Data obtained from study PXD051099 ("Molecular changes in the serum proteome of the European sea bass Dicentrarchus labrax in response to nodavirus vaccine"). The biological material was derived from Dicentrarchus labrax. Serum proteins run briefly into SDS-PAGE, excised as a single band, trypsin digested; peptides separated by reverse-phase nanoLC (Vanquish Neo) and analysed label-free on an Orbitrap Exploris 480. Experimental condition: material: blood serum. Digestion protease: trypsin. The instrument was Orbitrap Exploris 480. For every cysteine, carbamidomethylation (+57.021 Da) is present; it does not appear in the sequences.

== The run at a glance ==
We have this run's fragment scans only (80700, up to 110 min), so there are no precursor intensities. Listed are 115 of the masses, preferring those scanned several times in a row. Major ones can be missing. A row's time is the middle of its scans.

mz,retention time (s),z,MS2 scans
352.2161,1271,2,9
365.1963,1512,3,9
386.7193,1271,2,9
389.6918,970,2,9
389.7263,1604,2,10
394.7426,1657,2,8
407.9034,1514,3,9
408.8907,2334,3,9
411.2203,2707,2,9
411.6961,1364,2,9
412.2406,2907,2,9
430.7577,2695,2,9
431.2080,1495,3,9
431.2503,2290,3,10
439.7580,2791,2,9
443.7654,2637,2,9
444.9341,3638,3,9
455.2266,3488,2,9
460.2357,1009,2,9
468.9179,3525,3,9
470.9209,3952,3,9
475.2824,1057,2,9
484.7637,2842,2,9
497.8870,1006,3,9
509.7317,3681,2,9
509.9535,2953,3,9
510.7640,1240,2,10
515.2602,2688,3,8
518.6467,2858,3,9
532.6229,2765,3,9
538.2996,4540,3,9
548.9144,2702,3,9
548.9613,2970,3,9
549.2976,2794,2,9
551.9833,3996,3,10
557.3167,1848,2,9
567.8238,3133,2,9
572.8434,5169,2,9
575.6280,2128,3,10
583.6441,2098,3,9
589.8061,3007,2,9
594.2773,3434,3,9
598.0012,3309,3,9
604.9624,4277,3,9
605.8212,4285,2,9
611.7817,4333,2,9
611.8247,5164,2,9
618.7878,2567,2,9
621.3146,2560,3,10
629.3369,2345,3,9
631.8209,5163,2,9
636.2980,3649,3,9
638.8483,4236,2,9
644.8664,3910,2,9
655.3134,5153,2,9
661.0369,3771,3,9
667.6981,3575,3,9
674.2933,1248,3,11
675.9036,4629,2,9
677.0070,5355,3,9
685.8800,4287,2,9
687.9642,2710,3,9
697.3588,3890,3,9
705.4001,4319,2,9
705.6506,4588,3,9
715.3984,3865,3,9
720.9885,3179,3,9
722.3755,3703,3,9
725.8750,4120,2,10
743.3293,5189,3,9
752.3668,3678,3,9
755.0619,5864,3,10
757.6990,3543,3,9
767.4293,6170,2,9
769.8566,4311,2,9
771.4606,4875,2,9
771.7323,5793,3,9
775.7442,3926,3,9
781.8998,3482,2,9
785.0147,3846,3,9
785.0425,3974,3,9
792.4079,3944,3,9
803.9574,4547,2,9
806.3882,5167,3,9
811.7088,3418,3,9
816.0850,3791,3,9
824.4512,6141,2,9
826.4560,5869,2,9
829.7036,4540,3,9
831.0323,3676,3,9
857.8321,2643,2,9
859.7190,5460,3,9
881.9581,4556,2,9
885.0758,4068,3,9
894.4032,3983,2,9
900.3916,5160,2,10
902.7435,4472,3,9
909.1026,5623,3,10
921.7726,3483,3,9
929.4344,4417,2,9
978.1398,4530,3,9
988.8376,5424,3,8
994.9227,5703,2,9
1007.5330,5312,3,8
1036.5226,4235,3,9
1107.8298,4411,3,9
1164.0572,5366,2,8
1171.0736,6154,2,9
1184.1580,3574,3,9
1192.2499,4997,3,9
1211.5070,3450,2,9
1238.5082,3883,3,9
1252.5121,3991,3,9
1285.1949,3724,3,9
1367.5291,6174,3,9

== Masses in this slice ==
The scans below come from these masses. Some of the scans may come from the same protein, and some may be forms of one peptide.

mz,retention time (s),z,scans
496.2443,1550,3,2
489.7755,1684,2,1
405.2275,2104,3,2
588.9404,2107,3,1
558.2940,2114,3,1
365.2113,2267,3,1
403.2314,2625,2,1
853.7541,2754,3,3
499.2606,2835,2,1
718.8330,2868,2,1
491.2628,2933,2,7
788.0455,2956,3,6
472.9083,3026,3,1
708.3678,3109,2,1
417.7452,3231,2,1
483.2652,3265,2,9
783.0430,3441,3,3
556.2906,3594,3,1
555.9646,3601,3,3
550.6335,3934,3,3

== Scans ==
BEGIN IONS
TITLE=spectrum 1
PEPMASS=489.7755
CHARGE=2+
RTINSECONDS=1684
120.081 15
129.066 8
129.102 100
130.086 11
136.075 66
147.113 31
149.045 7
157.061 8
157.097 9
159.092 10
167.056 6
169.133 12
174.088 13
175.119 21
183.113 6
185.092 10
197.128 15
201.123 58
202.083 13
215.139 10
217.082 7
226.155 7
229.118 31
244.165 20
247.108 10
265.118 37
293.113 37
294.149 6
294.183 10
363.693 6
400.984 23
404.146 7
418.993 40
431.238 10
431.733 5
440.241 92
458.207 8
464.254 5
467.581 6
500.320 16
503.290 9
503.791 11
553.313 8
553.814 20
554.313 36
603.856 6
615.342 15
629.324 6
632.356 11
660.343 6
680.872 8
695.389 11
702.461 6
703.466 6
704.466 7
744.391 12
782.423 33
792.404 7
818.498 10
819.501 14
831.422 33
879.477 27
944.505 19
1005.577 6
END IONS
Plausible peptides:
1. VPSCLKFK | good, 95%
From: Alpha-2-macroglobulin (LOC127362165, A0A8P4G730)
Annotated peaks: {"129.102": "y1-H2O", "440.241": "y7²⁺", "782.423": "y6", "147.113": "y1", "879.477": "y7", "120.081": "imm(F)", "197.128": "b2", "169.133": "a2", "695.389": "y5", "130.086": "y1-NH3", "431.238": "y7-H2O²⁺", "294.183": "y2", "458.207": "internal PSCL"}
Likely also present: VEYELSEDGAKPK/3 at m/z 488.91, with b2 229.118, y2 244.165, y5 500.320, y6 615.342, y7 744.391, y8 831.422, y9 944.505

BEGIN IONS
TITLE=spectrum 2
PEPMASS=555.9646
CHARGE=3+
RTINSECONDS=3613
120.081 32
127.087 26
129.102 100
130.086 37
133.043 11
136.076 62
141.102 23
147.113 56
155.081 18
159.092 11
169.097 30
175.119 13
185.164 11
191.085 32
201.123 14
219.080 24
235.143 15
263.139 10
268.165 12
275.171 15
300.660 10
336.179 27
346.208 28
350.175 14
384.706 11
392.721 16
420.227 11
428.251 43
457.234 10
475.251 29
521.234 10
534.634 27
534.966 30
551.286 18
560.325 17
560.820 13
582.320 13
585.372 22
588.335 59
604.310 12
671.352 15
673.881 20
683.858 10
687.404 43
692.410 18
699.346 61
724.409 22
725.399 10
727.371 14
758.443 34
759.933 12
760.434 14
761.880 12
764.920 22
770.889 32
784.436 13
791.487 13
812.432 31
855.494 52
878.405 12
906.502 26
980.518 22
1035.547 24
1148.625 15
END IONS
Plausible peptides:
1. M[+15.9949]ATNLFIRVPSCLK | firm, 99%
From: Alpha-2-macroglobulin (LOC127362165, A0A8P4G730)
Annotated peaks: {"129.102": "y1-H2O", "147.113": "y1", "130.086": "y1-NH3", "191.085": "a2", "120.081": "imm(F)", "534.966": "prec-CH4SO³⁺ M+1", "534.634": "prec-CH4SO³⁺", "219.080": "b2", "724.409": "y12²⁺", "673.881": "y11²⁺", "155.081": "b2-CH4SO", "560.325": "y9²⁺", "760.434": "y13²⁺ M+1", "604.310": "y5", "759.933": "y13²⁺", "420.227": "y3", "133.043": "imm(C(cam))"}
Likely also present: KSSSMLEDVLRFEK/3 at m/z 556.96, with y5 692.410, y7 906.502, y8 1035.547, y9 1148.625

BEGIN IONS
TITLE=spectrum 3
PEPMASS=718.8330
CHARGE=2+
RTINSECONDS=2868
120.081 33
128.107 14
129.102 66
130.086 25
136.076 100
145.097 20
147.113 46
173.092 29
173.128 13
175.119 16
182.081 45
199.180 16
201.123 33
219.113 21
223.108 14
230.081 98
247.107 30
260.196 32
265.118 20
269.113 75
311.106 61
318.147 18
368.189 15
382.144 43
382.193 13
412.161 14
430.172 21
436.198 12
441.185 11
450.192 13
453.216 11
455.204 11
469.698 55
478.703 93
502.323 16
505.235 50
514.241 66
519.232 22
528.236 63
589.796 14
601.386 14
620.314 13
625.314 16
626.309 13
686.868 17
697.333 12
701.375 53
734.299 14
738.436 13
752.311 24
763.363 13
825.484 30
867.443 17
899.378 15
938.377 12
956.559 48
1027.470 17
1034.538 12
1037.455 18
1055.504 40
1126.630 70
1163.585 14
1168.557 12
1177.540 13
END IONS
Plausible peptides:
1. EYHQGHFGVISY | firm, 99%
From: Alpha-2-macroglobulin (LOC127362165, A0A8P4G730)
Annotated peaks: {"136.076": "imm(Y)", "478.703": "b8²⁺", "269.113": "y2", "528.236": "b9²⁺", "469.698": "b8-H2O²⁺", "182.081": "y1", "120.081": "imm(F)", "752.311": "b6", "519.232": "b9-H2O²⁺", "430.172": "b3", "265.118": "a2", "1037.455": "b9-H2O", "899.378": "b7", "734.299": "b6-H2O", "412.161": "b3-H2O", "382.193": "y3", "450.192": "b7²⁺", "1168.557": "b10", "441.185": "b7-H2O²⁺"}

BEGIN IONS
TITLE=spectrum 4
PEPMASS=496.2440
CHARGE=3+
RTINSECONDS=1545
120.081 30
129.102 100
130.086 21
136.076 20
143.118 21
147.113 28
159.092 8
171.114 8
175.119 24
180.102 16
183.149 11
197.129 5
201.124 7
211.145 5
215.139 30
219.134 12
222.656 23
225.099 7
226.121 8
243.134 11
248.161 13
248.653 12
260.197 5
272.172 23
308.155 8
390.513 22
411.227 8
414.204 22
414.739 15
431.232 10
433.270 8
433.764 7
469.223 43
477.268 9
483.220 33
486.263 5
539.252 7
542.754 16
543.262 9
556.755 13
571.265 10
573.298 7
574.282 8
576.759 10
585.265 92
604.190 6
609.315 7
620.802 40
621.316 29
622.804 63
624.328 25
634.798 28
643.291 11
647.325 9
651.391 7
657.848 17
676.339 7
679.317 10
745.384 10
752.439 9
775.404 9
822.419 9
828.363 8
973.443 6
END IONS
Plausible peptides:
1. GREYHQGHFGVIS | firm, 99%
From: Alpha-2-macroglobulin (LOC127362165, A0A8P4G730)
Annotated peaks: {"585.265": "b10²⁺", "483.220": "b8²⁺", "120.081": "imm(F)", "634.798": "b11²⁺", "414.204": "y8-NH3²⁺", "136.076": "imm(Y)", "556.755": "b9²⁺", "219.134": "y2", "643.291": "b5", "201.124": "y2-H2O"}

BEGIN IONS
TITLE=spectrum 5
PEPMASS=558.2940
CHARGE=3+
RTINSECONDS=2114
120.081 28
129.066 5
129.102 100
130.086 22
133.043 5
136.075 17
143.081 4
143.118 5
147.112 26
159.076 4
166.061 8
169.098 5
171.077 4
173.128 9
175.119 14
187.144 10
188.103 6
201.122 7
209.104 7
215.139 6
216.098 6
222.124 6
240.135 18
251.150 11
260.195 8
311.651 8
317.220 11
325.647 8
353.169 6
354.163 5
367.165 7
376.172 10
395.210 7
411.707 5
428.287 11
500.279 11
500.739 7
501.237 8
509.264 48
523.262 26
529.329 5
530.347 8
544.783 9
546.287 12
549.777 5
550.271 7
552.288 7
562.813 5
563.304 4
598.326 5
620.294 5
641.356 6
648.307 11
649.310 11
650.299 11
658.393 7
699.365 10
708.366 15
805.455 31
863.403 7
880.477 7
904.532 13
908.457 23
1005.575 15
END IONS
Plausible peptides:
1. EKSDAHTVFQNVGLK | firm, 99%
From: Alpha-2-macroglobulin (LOC127362165, A0A8P4G730)
Annotated peaks: {"129.102": "y1-H2O", "805.455": "y7", "120.081": "imm(F)", "147.112": "y1", "130.086": "y1-NH3", "240.135": "b2-H2O", "708.366": "y13²⁺", "1005.575": "y9", "904.532": "y8", "650.299": "b6-H2O", "317.220": "y3", "699.365": "y13-H2O²⁺", "376.172": "b7-H2O²⁺", "325.647": "b6-H2O²⁺", "260.195": "y2", "658.393": "y6", "552.288": "prec-H2O³⁺", "641.356": "y6-NH3", "598.326": "y11-H2O²⁺", "562.813": "y10-H2O²⁺", "620.294": "b11-H2O²⁺", "563.304": "y10-NH3²⁺"}

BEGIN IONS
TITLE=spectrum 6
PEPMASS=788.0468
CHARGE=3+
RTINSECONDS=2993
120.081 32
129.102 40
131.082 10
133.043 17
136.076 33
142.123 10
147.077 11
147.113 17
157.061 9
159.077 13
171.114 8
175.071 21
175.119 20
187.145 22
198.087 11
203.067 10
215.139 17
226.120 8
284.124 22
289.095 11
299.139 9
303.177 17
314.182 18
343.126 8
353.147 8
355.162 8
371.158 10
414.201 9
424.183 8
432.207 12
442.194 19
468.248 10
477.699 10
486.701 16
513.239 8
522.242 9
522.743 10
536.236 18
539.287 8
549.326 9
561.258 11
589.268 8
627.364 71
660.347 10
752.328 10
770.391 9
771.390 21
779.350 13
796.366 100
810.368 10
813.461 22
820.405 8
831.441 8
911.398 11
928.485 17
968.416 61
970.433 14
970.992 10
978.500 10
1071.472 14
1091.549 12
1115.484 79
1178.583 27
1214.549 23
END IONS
Plausible peptides:
1. EYH[+15.9949]QGHFGVISYDSVPQINR | speculative, 20%
2. EYHQGH[+15.9949]FGVISYDSVPQINR | speculative, 20%
From: Alpha-2-macroglobulin (LOC127362165, A0A8P4G730), if the peptide is right
Annotated peaks for the first candidate: {"627.364": "y5", "136.076": "imm(Y)", "120.081": "imm(F)", "1178.583": "y10", "813.461": "y7", "175.119": "y1", "314.182": "y5²⁺", "536.236": "b9²⁺", "928.485": "y8", "486.701": "b8²⁺", "1071.472": "b9", "1091.549": "y9", "477.699": "b8-H2O²⁺"}

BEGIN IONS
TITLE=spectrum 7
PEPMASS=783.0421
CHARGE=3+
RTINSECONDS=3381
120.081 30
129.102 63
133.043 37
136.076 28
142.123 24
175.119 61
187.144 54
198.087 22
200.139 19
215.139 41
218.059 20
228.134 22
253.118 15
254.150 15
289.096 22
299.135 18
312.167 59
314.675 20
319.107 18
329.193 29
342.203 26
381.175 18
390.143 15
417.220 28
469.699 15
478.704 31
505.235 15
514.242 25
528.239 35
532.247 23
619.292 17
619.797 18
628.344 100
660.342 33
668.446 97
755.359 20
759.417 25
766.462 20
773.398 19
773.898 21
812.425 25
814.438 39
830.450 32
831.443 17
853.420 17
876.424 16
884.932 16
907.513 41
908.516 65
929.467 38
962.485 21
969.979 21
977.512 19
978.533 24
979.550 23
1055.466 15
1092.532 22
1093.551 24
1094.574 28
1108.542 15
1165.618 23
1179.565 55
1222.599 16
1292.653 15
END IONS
Relative to scan 3, the neutral mass is about 910.45 Da heavier. The peaks in common include scan 3's b8²⁺ and b9²⁺. Shifted by that mass: that scan's y1 to 1092.532 (y9 here), y2 to 1179.565 (y10 here), y3 to 1292.653 (y11 here).
Plausible peptides:
1. EYHQGHFGVISYDSVPQIN[+0.9840]R | fair, 70%
2. EYHQGHFGVISYDSVPQ[+0.9840]INR | speculative, 15%
From: Alpha-2-macroglobulin (LOC127362165, A0A8P4G730)
Annotated peaks for the first candidate: {"628.344": "y5", "175.119": "y1", "1179.565": "y10", "814.438": "y7", "929.467": "y8", "528.239": "b9²⁺", "478.704": "b8²⁺", "120.081": "imm(F)", "136.076": "imm(Y)", "1092.532": "y9", "314.675": "y5²⁺", "619.797": "b11-H2O²⁺ M+1", "619.292": "b11-H2O²⁺", "1055.466": "b9", "469.699": "b8-H2O²⁺", "1292.653": "y11"}

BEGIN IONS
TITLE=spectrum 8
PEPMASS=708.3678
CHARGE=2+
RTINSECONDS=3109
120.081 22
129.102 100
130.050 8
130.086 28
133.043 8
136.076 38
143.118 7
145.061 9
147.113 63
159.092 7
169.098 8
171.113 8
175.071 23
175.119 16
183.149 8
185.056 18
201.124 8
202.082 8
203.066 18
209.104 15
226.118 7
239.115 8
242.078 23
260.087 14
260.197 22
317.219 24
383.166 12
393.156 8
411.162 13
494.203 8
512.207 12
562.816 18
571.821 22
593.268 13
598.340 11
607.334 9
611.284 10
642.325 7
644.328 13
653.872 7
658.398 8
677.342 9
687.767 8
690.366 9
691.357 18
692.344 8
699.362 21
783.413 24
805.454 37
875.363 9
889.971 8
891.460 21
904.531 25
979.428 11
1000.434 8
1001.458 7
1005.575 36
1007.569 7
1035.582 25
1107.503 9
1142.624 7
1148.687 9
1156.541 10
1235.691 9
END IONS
Relative to scan 5, the neutral mass is about 257.14 Da lighter. Recurring here: that scan's y1, y2, y3, y6, y7, y8 and y9.
Plausible peptides:
1. SDAHTVFQNVGLK | firm, 99%
From: Alpha-2-macroglobulin (LOC127362165, A0A8P4G730)
Annotated peaks: {"129.102": "y1-H2O", "147.113": "y1", "805.454": "y7", "1005.575": "y9", "130.086": "y1-NH3", "904.531": "y8", "317.219": "y3", "175.071": "a2", "260.197": "y2", "120.081": "imm(F)", "571.821": "y10²⁺", "699.362": "prec-H2O²⁺", "185.056": "b2-H2O", "203.066": "b2", "562.816": "y10-H2O²⁺", "209.104": "internal AH", "411.162": "b4", "593.268": "b6-H2O", "383.166": "a4", "512.207": "b5", "598.340": "y11-H2O²⁺", "1156.541": "b11", "611.284": "b6", "607.334": "y11²⁺", "494.203": "b5-H2O", "239.115": "internal HT", "201.124": "internal TV", "393.156": "b4-H2O", "658.398": "y6", "1000.434": "b9", "171.113": "internal GL", "143.118": "internal GL-CO", "1142.624": "y10"}

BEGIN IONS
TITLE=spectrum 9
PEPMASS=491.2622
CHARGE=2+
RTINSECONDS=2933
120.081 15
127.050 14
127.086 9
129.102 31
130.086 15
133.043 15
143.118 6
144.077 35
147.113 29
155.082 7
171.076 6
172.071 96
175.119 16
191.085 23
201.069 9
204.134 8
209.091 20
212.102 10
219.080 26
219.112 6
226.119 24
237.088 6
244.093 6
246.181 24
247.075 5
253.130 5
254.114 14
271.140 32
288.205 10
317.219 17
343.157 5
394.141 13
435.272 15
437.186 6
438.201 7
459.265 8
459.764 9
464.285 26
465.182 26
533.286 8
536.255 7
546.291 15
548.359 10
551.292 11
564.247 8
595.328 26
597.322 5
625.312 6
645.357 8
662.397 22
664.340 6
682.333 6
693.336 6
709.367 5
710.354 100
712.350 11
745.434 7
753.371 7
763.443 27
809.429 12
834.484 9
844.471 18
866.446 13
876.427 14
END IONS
Plausible peptides:
1. M[+15.9949]ATNLFIR | firm, 99%
From: Alpha-2-macroglobulin (LOC127362165, A0A8P4G730)
Annotated peaks: {"763.443": "y6", "219.080": "b2", "191.085": "a2", "662.397": "y5", "175.119": "y1", "120.081": "imm(F)", "435.272": "y3", "548.359": "y4", "288.205": "y2", "834.484": "y7", "459.764": "prec-CH4SO²⁺ M+1", "201.069": "b2-H2O", "459.265": "prec-CH4SO²⁺", "155.082": "b2-CH4SO", "745.434": "y6-H2O"}
Likely also present: AHGATIMAAVGDAVGK/3 at m/z 490.26, with y1 147.113, y2 204.134, y6 546.291, b6 551.292, y7 645.357, b7 682.333, b8 753.371

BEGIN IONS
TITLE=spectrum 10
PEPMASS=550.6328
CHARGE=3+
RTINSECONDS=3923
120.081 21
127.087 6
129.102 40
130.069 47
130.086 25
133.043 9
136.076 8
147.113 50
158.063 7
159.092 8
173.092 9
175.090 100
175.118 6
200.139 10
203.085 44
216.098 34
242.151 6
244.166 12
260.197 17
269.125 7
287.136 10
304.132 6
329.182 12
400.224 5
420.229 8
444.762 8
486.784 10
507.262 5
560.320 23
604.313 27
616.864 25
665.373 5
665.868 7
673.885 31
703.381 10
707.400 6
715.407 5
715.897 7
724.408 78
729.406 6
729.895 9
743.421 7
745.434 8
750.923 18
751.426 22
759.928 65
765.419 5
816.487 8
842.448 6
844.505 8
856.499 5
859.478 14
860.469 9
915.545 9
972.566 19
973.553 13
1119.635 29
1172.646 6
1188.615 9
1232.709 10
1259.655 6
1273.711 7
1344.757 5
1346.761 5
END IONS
Relative to scan 2, this peptide measures about 16.00 Da lighter. The peaks in common include that scan's y1, y3, y5, y9²⁺, y11²⁺, y12²⁺ and y13²⁺. Moved by the same mass: scan 2's b2 to 203.085.
Plausible peptides:
1. MATNLFIRVPSCLK | firm, 99%
From: Alpha-2-macroglobulin (LOC127362165, A0A8P4G730)
Annotated peaks: {"175.090": "a2", "724.408": "y12²⁺", "759.928": "y13²⁺", "147.113": "y1", "203.085": "b2", "129.102": "y1-H2O", "216.098": "internal TN", "673.885": "y11²⁺", "1119.635": "y9", "604.313": "y5", "130.086": "y1-NH3", "616.864": "y10²⁺", "560.320": "y9²⁺", "751.426": "y13-H2O²⁺ M+1", "120.081": "imm(F)", "972.566": "y8", "750.923": "y13-H2O²⁺", "260.197": "y2", "859.478": "y7", "329.182": "internal TNL", "703.381": "y6", "486.784": "y8²⁺", "1232.709": "y10", "287.136": "internal ATN", "133.043": "imm(C(cam))", "173.092": "internal AT", "420.229": "y3", "269.125": "internal ATN-H2O", "665.868": "y11-NH3²⁺ M+1", "715.897": "y12-NH3²⁺", "304.132": "b3", "842.448": "y7-NH3", "715.407": "y12-H2O²⁺", "507.262": "y4", "1346.761": "y11", "665.373": "y11-NH3²⁺"}

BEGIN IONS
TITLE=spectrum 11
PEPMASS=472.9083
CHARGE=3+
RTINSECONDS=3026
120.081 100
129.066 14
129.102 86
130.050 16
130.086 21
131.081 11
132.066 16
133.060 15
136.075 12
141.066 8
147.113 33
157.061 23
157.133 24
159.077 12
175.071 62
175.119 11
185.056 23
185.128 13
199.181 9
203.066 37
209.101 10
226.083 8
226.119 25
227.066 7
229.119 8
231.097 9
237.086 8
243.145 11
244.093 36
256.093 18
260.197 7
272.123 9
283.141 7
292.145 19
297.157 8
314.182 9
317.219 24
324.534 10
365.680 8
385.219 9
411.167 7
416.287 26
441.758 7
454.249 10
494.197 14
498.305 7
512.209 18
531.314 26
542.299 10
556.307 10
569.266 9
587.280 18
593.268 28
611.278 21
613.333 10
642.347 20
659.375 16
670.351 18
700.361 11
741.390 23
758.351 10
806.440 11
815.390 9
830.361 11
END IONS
Relative to scan 8, this peptide measures about 0.98 Da heavier. Shared peaks include scan 8's b2, b5, b6, y1, y2 and y3. Moved by the same mass: scan 8's y6 to 659.375, y7 to 806.440.
Plausible peptides:
1. SDAHTVFQN[+0.9840]VGLK | firm, 98%
From: Alpha-2-macroglobulin (LOC127362165, A0A8P4G730)
Annotated peaks: {"120.081": "imm(F)", "129.102": "y1-H2O", "175.071": "a2", "203.066": "b2", "244.093": "internal QN[+0.9840]", "147.113": "y1", "593.268": "b6-H2O", "531.314": "y5", "416.287": "y4", "317.219": "y3", "185.056": "b2-H2O", "611.278": "b6", "130.086": "y1-NH3", "642.347": "y6-NH3", "256.093": "b3-H2O", "512.209": "b5", "659.375": "y6", "494.197": "b5-H2O", "806.440": "y7", "758.351": "b7", "272.123": "internal N[+0.9840]VG", "260.197": "y2"}

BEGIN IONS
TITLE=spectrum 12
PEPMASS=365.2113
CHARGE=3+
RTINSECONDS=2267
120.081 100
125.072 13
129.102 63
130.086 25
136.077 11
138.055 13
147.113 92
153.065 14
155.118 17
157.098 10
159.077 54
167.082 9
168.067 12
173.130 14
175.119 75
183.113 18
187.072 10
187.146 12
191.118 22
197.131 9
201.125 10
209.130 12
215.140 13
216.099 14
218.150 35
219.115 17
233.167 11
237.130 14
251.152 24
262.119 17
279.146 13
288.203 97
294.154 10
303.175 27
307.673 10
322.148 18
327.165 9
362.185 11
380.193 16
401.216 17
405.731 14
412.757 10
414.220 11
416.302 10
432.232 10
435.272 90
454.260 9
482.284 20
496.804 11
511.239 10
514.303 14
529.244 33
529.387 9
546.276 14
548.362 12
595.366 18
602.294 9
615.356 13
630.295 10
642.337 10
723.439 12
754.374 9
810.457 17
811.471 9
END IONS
Compared with scan 9, the neutral mass is about 112.10 Da heavier. The peaks in common include that scan's y1, y2, y3 and y4.
Plausible peptides:
1. KMATNLFIR | firm, 99%
From: Alpha-2-macroglobulin (LOC127362165, A0A8P4G730)
Annotated peaks: {"120.081": "imm(F)", "288.203": "y2", "435.272": "y3", "175.119": "y1", "529.244": "b5-NH3", "546.276": "b5", "548.362": "y4", "414.220": "b4-H2O", "642.337": "b6-NH3", "432.232": "b4"}

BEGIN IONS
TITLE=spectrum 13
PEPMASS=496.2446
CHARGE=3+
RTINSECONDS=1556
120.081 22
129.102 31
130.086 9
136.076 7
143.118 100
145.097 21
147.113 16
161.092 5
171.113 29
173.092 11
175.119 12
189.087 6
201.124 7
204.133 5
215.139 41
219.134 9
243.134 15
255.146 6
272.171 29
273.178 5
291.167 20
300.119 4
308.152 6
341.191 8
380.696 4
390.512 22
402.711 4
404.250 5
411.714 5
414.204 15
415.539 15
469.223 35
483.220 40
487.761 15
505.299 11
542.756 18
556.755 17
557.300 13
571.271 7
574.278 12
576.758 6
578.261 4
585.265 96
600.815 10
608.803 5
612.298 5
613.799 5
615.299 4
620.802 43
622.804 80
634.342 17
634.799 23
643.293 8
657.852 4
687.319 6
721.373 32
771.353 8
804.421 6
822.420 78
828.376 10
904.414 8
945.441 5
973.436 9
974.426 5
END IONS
The same precursor as scan 4 and at about the same time. Shared peaks include that scan's b5, b8²⁺, b9²⁺, b10²⁺, b11²⁺ and y2.
Plausible peptides:
1. GREYHQGHFGVIS | firm, 99%
From: Alpha-2-macroglobulin (LOC127362165, A0A8P4G730)
Annotated peaks: {"585.265": "b10²⁺", "483.220": "b8²⁺", "634.799": "b11²⁺", "120.081": "imm(F)", "556.755": "b9²⁺", "414.204": "y8-NH3²⁺", "828.376": "b7", "219.134": "y2", "771.353": "b6", "643.293": "b5", "136.076": "imm(Y)", "201.124": "y2-H2O", "576.758": "b10-NH3²⁺", "615.299": "a5"}

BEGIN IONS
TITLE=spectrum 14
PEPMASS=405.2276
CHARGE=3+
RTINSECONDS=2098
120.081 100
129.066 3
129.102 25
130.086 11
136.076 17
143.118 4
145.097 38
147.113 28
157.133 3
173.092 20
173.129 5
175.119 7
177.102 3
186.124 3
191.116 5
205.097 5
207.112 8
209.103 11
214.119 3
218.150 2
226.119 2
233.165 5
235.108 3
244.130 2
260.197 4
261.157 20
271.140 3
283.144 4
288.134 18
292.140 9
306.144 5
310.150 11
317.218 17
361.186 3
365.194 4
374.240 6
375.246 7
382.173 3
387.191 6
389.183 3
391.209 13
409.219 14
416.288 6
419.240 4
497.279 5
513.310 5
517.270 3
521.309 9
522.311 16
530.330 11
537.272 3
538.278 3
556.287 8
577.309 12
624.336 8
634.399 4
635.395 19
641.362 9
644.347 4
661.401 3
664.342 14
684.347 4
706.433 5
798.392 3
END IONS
Compared with scan 8, the neutral mass is about 202.06 Da lighter. Shared peaks include scan 8's y1, y2 and y3. Shifted by that mass: that scan's b4 to 209.103 (b2 here), b5 to 310.150 (b3 here), b6 to 409.219 (b4 here), b9 to 798.392 (b7 here).
Plausible peptides:
1. AHTVFQNVGLK | firm, 99%
From: Alpha-2-macroglobulin (LOC127362165, A0A8P4G730)
Annotated peaks: {"120.081": "imm(F)", "147.113": "y1", "129.102": "y1-H2O", "317.218": "y3", "409.219": "b4", "391.209": "b4-H2O", "130.086": "y1-NH3", "310.150": "b3", "530.330": "y5", "209.103": "b2", "641.362": "y6-NH3", "292.140": "b3-H2O", "556.287": "b5", "416.288": "y4", "260.197": "y2", "684.347": "b6", "538.278": "b5-H2O", "186.124": "internal NV-CO", "798.392": "b7", "214.119": "internal NV", "271.140": "internal NVG"}

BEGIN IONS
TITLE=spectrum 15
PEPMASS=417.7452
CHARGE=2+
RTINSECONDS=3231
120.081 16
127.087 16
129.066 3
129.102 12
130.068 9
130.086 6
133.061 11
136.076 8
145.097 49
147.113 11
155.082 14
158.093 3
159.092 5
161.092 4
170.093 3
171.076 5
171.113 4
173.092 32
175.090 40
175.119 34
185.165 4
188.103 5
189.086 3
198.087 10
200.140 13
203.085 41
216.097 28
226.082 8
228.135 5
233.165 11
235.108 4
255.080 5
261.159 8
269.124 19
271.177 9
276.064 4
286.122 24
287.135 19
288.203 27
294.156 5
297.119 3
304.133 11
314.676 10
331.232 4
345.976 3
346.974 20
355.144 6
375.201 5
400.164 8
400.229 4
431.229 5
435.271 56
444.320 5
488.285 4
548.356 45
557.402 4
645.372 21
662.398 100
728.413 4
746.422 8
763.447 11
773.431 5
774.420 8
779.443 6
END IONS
Against scan 12, the neutral mass is about 259.14 Da lighter. Recurring here: scan 12's y1, y2, y3 and y4. Moved by the same mass: that scan's b4 to 173.092 (b2 here), b5 to 287.135 (b3 here).
Plausible peptides:
1. ATNLFIR | firm, 99%
From: Alpha-2-macroglobulin (LOC127362165, A0A8P4G730)
Annotated peaks: {"662.398": "y5", "435.271": "y3", "145.097": "a2", "548.356": "y4", "175.119": "y1", "173.092": "b2", "216.097": "internal TN", "288.203": "y2", "645.372": "y5-NH3", "269.124": "b3-H2O", "287.135": "b3", "120.081": "imm(F)", "155.082": "b2-H2O", "200.140": "internal NL-CO", "233.165": "internal LF-CO", "763.447": "y6", "198.087": "internal TN-H2O", "271.177": "y2-NH3", "746.422": "y6-NH3", "261.159": "internal LF", "375.201": "internal NLF", "188.103": "internal TN-CO", "228.135": "internal NL", "488.285": "internal NLFI", "158.093": "y1-NH3"}

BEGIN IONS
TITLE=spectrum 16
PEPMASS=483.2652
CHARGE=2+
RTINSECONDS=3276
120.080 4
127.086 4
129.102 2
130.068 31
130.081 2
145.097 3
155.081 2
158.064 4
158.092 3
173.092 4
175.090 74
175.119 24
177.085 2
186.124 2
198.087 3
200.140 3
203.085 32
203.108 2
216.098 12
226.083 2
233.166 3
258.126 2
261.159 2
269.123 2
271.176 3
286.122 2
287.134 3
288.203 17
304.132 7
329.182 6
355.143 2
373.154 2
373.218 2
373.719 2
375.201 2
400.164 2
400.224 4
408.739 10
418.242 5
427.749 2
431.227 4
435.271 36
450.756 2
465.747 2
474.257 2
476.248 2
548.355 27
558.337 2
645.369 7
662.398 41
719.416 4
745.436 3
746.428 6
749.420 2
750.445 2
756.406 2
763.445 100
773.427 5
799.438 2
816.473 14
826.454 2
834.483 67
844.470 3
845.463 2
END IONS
Compared with scan 9, the neutral mass is about 15.99 Da lighter. Recurring here: scan 9's y1, y2, y3, y4, y5, y6 and y7. Shifted by that mass: scan 9's b2 to 203.085.
Plausible peptides:
1. MATNLFIR | firm, 99%
From: Alpha-2-macroglobulin (LOC127362165, A0A8P4G730)
Annotated peaks: {"763.445": "y6", "175.090": "a2", "834.483": "y7", "662.398": "y5", "435.271": "y3", "203.085": "b2", "548.355": "y4", "175.119": "y1", "288.203": "y2", "816.473": "y7-H2O", "216.098": "internal TN", "408.739": "y7-H2O²⁺", "645.369": "y5-NH3", "304.132": "b3", "329.182": "internal TNL", "418.242": "y3-NH3", "120.080": "imm(F)", "173.092": "internal AT", "271.176": "y2-NH3", "233.166": "internal LF-CO", "158.092": "y1-NH3", "145.097": "internal AT-CO", "745.436": "y6-H2O", "198.087": "internal TN-H2O", "287.134": "internal ATN", "286.122": "b3-H2O", "261.159": "internal LF", "375.201": "internal NLF", "474.257": "prec-H2O²⁺", "155.081": "internal AT-H2O", "269.123": "internal ATN-H2O", "400.164": "b4-H2O", "476.248": "internal TNLF", "373.218": "y6-H2O²⁺"}

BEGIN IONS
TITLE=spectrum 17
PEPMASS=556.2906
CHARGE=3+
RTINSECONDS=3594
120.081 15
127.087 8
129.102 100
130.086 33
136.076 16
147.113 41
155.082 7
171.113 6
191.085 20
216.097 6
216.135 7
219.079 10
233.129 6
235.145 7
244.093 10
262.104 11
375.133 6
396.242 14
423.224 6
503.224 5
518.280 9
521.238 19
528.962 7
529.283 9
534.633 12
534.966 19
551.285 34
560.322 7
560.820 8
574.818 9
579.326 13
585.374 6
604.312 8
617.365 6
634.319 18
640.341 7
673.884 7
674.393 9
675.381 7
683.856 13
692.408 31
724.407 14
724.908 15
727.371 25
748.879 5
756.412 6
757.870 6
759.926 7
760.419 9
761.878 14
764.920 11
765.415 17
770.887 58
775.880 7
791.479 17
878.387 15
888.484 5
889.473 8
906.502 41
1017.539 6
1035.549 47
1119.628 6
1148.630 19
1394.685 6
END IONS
Plausible peptides:
1. M[+15.9949]ATN[+0.9840]LFIRVPSCLK | speculative, 25%
2. M[+15.9949]ATNLFIRVPSCLK with an M+1 precursor | speculative, 20%
From: Alpha-2-macroglobulin (LOC127362165, A0A8P4G730), if the peptide is right
Annotated peaks for the first candidate: {"129.102": "y1-H2O", "147.113": "y1", "130.086": "y1-NH3", "191.085": "a2", "120.081": "imm(F)", "724.908": "y12²⁺", "219.079": "b2", "760.419": "y13²⁺", "604.312": "y5", "560.820": "y9²⁺ M+1", "155.082": "b2-CH4SO", "560.322": "y9²⁺", "1119.628": "y9"}

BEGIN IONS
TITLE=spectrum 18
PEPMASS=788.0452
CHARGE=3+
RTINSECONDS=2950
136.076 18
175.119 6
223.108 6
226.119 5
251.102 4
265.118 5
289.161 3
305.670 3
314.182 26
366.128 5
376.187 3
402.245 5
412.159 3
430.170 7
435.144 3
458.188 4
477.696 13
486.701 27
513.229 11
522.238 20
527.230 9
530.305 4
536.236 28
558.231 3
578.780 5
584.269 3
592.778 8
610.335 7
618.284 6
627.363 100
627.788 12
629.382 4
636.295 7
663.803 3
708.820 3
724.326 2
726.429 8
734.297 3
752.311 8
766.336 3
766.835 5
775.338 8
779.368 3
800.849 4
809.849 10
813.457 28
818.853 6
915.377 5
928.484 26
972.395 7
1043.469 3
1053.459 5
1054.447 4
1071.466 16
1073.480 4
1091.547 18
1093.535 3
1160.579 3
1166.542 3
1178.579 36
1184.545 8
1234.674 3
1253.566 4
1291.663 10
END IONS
Plausible peptides: not identified

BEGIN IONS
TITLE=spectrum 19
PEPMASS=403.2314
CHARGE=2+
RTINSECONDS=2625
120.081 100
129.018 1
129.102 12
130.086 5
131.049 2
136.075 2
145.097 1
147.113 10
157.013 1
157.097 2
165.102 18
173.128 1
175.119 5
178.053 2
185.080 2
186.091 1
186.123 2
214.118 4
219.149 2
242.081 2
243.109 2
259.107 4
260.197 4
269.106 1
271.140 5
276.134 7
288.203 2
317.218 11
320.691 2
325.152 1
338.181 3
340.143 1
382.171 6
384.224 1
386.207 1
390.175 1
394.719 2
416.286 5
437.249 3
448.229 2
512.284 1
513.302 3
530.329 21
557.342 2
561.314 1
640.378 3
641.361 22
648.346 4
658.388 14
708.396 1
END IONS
Against scan 14, this peptide measures about 408.21 Da lighter. Recurring here: scan 14's y1, y2, y3, y4 and y5. Shifted by that mass: scan 14's b6 to 276.134 (b2 here), b7 to 390.175 (b3 here).
Plausible peptides:
1. FQNVGLK | firm, 99%
From: Alpha-2-macroglobulin (LOC127362165, A0A8P4G730)
Annotated peaks: {"120.081": "imm(F)", "641.361": "y6-NH3", "530.329": "y5", "658.388": "y6", "129.102": "y1-H2O", "317.218": "y3", "147.113": "y1", "276.134": "b2", "130.086": "y1-NH3", "416.286": "y4", "271.140": "internal NVG", "214.118": "internal NV", "259.107": "b2-NH3", "260.197": "y2", "513.302": "y5-NH3", "394.719": "prec-NH3²⁺", "243.109": "internal QN", "157.097": "internal VG", "186.123": "internal NV-CO", "390.175": "b3", "384.224": "internal NVGL"}

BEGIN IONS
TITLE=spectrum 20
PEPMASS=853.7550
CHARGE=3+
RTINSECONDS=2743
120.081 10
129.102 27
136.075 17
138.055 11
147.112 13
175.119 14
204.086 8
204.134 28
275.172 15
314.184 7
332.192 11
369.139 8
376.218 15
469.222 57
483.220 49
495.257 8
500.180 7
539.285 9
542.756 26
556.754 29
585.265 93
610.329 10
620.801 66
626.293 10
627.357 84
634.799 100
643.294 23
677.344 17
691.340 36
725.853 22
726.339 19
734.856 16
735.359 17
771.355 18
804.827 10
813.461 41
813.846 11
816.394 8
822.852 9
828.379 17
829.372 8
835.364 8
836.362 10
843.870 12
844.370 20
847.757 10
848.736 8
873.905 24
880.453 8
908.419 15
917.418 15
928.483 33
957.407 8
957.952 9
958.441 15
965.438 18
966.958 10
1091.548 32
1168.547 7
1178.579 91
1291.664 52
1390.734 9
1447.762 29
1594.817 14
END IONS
Relative to scan 13, the neutral mass is about 1072.53 Da heavier. The peaks in common include that scan's b5, b6, b7, b8²⁺, b9²⁺, b10²⁺ and b11²⁺. Moved by the same mass: that scan's y2 to 1291.664 (y11 here).
Plausible peptides:
1. GREYHQGHFGVISYDSVPQINR | firm, 99%
From: Alpha-2-macroglobulin (LOC127362165, A0A8P4G730)
Annotated peaks: {"634.799": "b11²⁺", "585.265": "b10²⁺", "1178.579": "y10", "627.357": "y5", "1291.664": "y11", "483.220": "b8²⁺", "813.461": "y7", "691.340": "b12²⁺", "928.483": "y8", "1091.548": "y9", "556.754": "b9²⁺", "1447.762": "y13", "873.905": "b15²⁺", "643.294": "b5", "725.853": "b13-H2O²⁺", "726.339": "b13-NH3²⁺", "771.355": "b6", "965.438": "b8", "735.359": "b13²⁺ M+1", "136.075": "imm(Y)", "828.379": "b7", "734.856": "b13²⁺", "917.418": "b16²⁺", "908.419": "b16-H2O²⁺", "958.441": "b17-NH3²⁺", "1594.817": "y14", "175.119": "y1", "847.757": "prec-H2O³⁺", "966.958": "b17²⁺", "610.329": "y5-NH3", "626.293": "b11-NH3²⁺", "120.081": "imm(F)", "1390.734": "y12", "957.952": "b17-H2O²⁺", "816.394": "b14²⁺", "314.184": "y5²⁺"}

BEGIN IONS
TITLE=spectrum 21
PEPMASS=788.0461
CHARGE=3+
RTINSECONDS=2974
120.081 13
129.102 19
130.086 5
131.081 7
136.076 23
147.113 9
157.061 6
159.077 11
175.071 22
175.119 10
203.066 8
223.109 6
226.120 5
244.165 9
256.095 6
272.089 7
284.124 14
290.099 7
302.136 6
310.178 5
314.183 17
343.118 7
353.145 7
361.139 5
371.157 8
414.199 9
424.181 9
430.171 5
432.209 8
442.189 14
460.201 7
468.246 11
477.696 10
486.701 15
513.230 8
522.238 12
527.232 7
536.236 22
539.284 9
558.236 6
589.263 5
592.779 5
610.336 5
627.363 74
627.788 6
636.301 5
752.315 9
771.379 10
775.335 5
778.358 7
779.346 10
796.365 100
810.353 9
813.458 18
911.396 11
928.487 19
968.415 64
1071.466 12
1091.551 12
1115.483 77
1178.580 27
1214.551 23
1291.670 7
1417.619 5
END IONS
Relative to scan 20, the neutral mass is about 197.13 Da lighter. The peaks in common include scan 20's y1, y5, y5²⁺, y7, y8, y9, y10 and y11. Shifted by that mass, divided by the ion's charge: scan 20's b10²⁺ to 486.701 (b8²⁺ here), b11²⁺ to 536.236 (b9²⁺ here), b12²⁺ to 592.779 (b10²⁺ here), b13²⁺ to 636.301 (b11²⁺ here), b15²⁺ to 775.335 (b13²⁺ here).
Plausible peptides:
1. EYHQGH[+15.9949]FGVISYDSVPQINR | tentative, 50%
From: Alpha-2-macroglobulin (LOC127362165, A0A8P4G730), if the peptide is right
Annotated peaks: {"627.363": "y5", "1178.580": "y10", "136.076": "imm(Y)", "536.236": "b9²⁺", "928.487": "y8", "813.458": "y7", "314.183": "y5²⁺", "486.701": "b8²⁺", "284.124": "internal DSV-H2O", "120.081": "imm(F)", "1091.551": "y9", "1071.466": "b9", "175.119": "y1", "477.696": "b8-H2O²⁺", "810.353": "b14-NH3²⁺", "527.232": "b9-H2O²⁺", "1291.670": "y11", "627.788": "b11-NH3²⁺", "558.236": "b4", "302.136": "internal DSV", "610.336": "y5-NH3", "636.301": "b11²⁺", "1417.619": "b12-NH3", "775.335": "b13²⁺", "430.171": "b3", "592.779": "b10²⁺"}

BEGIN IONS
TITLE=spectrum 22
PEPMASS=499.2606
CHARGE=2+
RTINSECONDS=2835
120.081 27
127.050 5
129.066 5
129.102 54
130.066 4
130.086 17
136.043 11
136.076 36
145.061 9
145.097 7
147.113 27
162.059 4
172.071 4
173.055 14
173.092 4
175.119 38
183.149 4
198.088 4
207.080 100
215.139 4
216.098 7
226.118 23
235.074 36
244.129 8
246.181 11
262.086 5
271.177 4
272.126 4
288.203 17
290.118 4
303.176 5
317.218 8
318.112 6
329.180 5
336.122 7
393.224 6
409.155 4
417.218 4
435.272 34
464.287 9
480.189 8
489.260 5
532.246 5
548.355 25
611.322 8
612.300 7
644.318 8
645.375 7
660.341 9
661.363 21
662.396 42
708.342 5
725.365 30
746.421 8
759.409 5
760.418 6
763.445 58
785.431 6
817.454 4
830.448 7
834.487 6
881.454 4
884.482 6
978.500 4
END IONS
Compared with scan 16, the neutral mass is about 31.99 Da heavier. Recurring here: that scan's y1, y2, y3, y4, y5, y6 and y7. Moved by the same mass: scan 16's b2 to 235.074, b3 to 336.122.
Plausible peptides:
1. M[+31.9898]ATNLFIR | good, 90%
From: Alpha-2-macroglobulin (LOC127362165, A0A8P4G730)
Annotated peaks: {"207.080": "a2", "763.445": "y6", "662.396": "y5", "175.119": "y1", "235.074": "b2", "435.272": "y3", "120.081": "imm(F)", "548.355": "y4", "288.203": "y2", "136.043": "a1", "746.421": "y6-NH3", "216.098": "internal TN", "145.097": "internal AT-CO", "336.122": "b3", "645.375": "y5-NH3", "834.487": "y7", "318.112": "b3-H2O", "329.180": "internal TNL", "817.454": "y7-NH3", "198.088": "internal TN-H2O", "271.177": "y2-NH3", "173.092": "internal AT"}

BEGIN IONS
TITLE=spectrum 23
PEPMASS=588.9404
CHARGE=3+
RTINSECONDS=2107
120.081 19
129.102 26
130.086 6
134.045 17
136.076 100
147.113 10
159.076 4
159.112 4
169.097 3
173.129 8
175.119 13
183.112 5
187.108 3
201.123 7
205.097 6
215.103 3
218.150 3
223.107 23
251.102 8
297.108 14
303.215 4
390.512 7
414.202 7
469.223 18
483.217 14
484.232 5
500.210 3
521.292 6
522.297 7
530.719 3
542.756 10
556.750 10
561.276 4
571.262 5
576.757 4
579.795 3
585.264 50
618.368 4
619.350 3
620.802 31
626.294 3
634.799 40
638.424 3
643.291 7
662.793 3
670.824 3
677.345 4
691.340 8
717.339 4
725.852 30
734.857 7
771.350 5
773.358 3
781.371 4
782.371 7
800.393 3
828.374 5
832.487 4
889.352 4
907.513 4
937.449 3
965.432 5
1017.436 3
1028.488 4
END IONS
Compared with scan 13, this peptide measures about 278.09 Da heavier. Recurring here: that scan's b5, b6, b7, b8²⁺, b9²⁺, b10²⁺ and b11²⁺.
Plausible peptides:
1. GREYHQGHFGVISYD | firm, 99%
From: Alpha-2-macroglobulin (LOC127362165, A0A8P4G730)
Annotated peaks: {"136.076": "imm(Y)", "585.264": "b10²⁺", "634.799": "b11²⁺", "725.852": "b13-H2O²⁺", "223.107": "internal SY-CO", "120.081": "imm(F)", "469.223": "y8²⁺", "134.045": "y1", "483.217": "b8²⁺", "297.108": "y2", "556.750": "b9²⁺", "173.129": "internal IS-CO", "691.340": "b12²⁺", "251.102": "internal SY", "734.857": "b13²⁺", "201.123": "internal IS", "782.371": "y7-H2O", "643.291": "b5", "205.097": "internal FG", "828.374": "b7", "183.112": "internal IS-H2O", "771.350": "b6", "965.432": "b8", "576.757": "b10-NH3²⁺"}

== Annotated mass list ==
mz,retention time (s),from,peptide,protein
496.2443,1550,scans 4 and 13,GREYHQGHFGVIS,Alpha-2-macroglobulin (A0A8P4G730)
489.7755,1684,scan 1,VPSCLKFK,Alpha-2-macroglobulin (A0A8P4G730)
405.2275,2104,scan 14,AHTVFQNVGLK,Alpha-2-macroglobulin (A0A8P4G730)
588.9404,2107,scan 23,GREYHQGHFGVISYD,Alpha-2-macroglobulin (A0A8P4G730)
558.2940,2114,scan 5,EKSDAHTVFQNVGLK,Alpha-2-macroglobulin (A0A8P4G730)
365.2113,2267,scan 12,KMATNLFIR,Alpha-2-macroglobulin (A0A8P4G730)
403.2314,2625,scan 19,FQNVGLK,Alpha-2-macroglobulin (A0A8P4G730)
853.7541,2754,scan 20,GREYHQGHFGVISYDSVPQINR,Alpha-2-macroglobulin (A0A8P4G730)
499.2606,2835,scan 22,M[+31.9898]ATNLFIR,Alpha-2-macroglobulin (A0A8P4G730)
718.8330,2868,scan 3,EYHQGHFGVISY,Alpha-2-macroglobulin (A0A8P4G730)
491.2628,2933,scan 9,M[+15.9949]ATNLFIR,Alpha-2-macroglobulin (A0A8P4G730)
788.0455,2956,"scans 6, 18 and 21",EYHQGH[+15.9949]FGVISYDSVPQINR (uncertain),"Alpha-2-macroglobulin (A0A8P4G730), if the peptide is right"
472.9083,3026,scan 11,SDAHTVFQN[+0.9840]VGLK,Alpha-2-macroglobulin (A0A8P4G730)
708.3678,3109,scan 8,SDAHTVFQNVGLK,Alpha-2-macroglobulin (A0A8P4G730)
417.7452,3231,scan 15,ATNLFIR,Alpha-2-macroglobulin (A0A8P4G730)
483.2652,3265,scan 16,MATNLFIR,Alpha-2-macroglobulin (A0A8P4G730)
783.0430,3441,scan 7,EYHQGHFGVISYDSVPQIN[+0.9840]R (site uncertain),Alpha-2-macroglobulin (A0A8P4G730)
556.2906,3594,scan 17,M[+15.9949]ATN[+0.9840]LFIRVPSCLK (only a guess),"Alpha-2-macroglobulin (A0A8P4G730), if the peptide is right"
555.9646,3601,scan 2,M[+15.9949]ATNLFIRVPSCLK,Alpha-2-macroglobulin (A0A8P4G730)
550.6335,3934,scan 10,MATNLFIRVPSCLK,Alpha-2-macroglobulin (A0A8P4G730)

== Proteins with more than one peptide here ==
- Scans 1, 2, 3, 4, 5, 7, 8, 9, 10, 11, 12, 13, 14, 15, 16, 19, 20, 22 and 23: 14 peptides of Alpha-2-macroglobulin (LOC127362165, A0A8P4G730). These scans cover residues 668-720 of its 1460 residues. Scans 6, 17 and 21 may belong here too.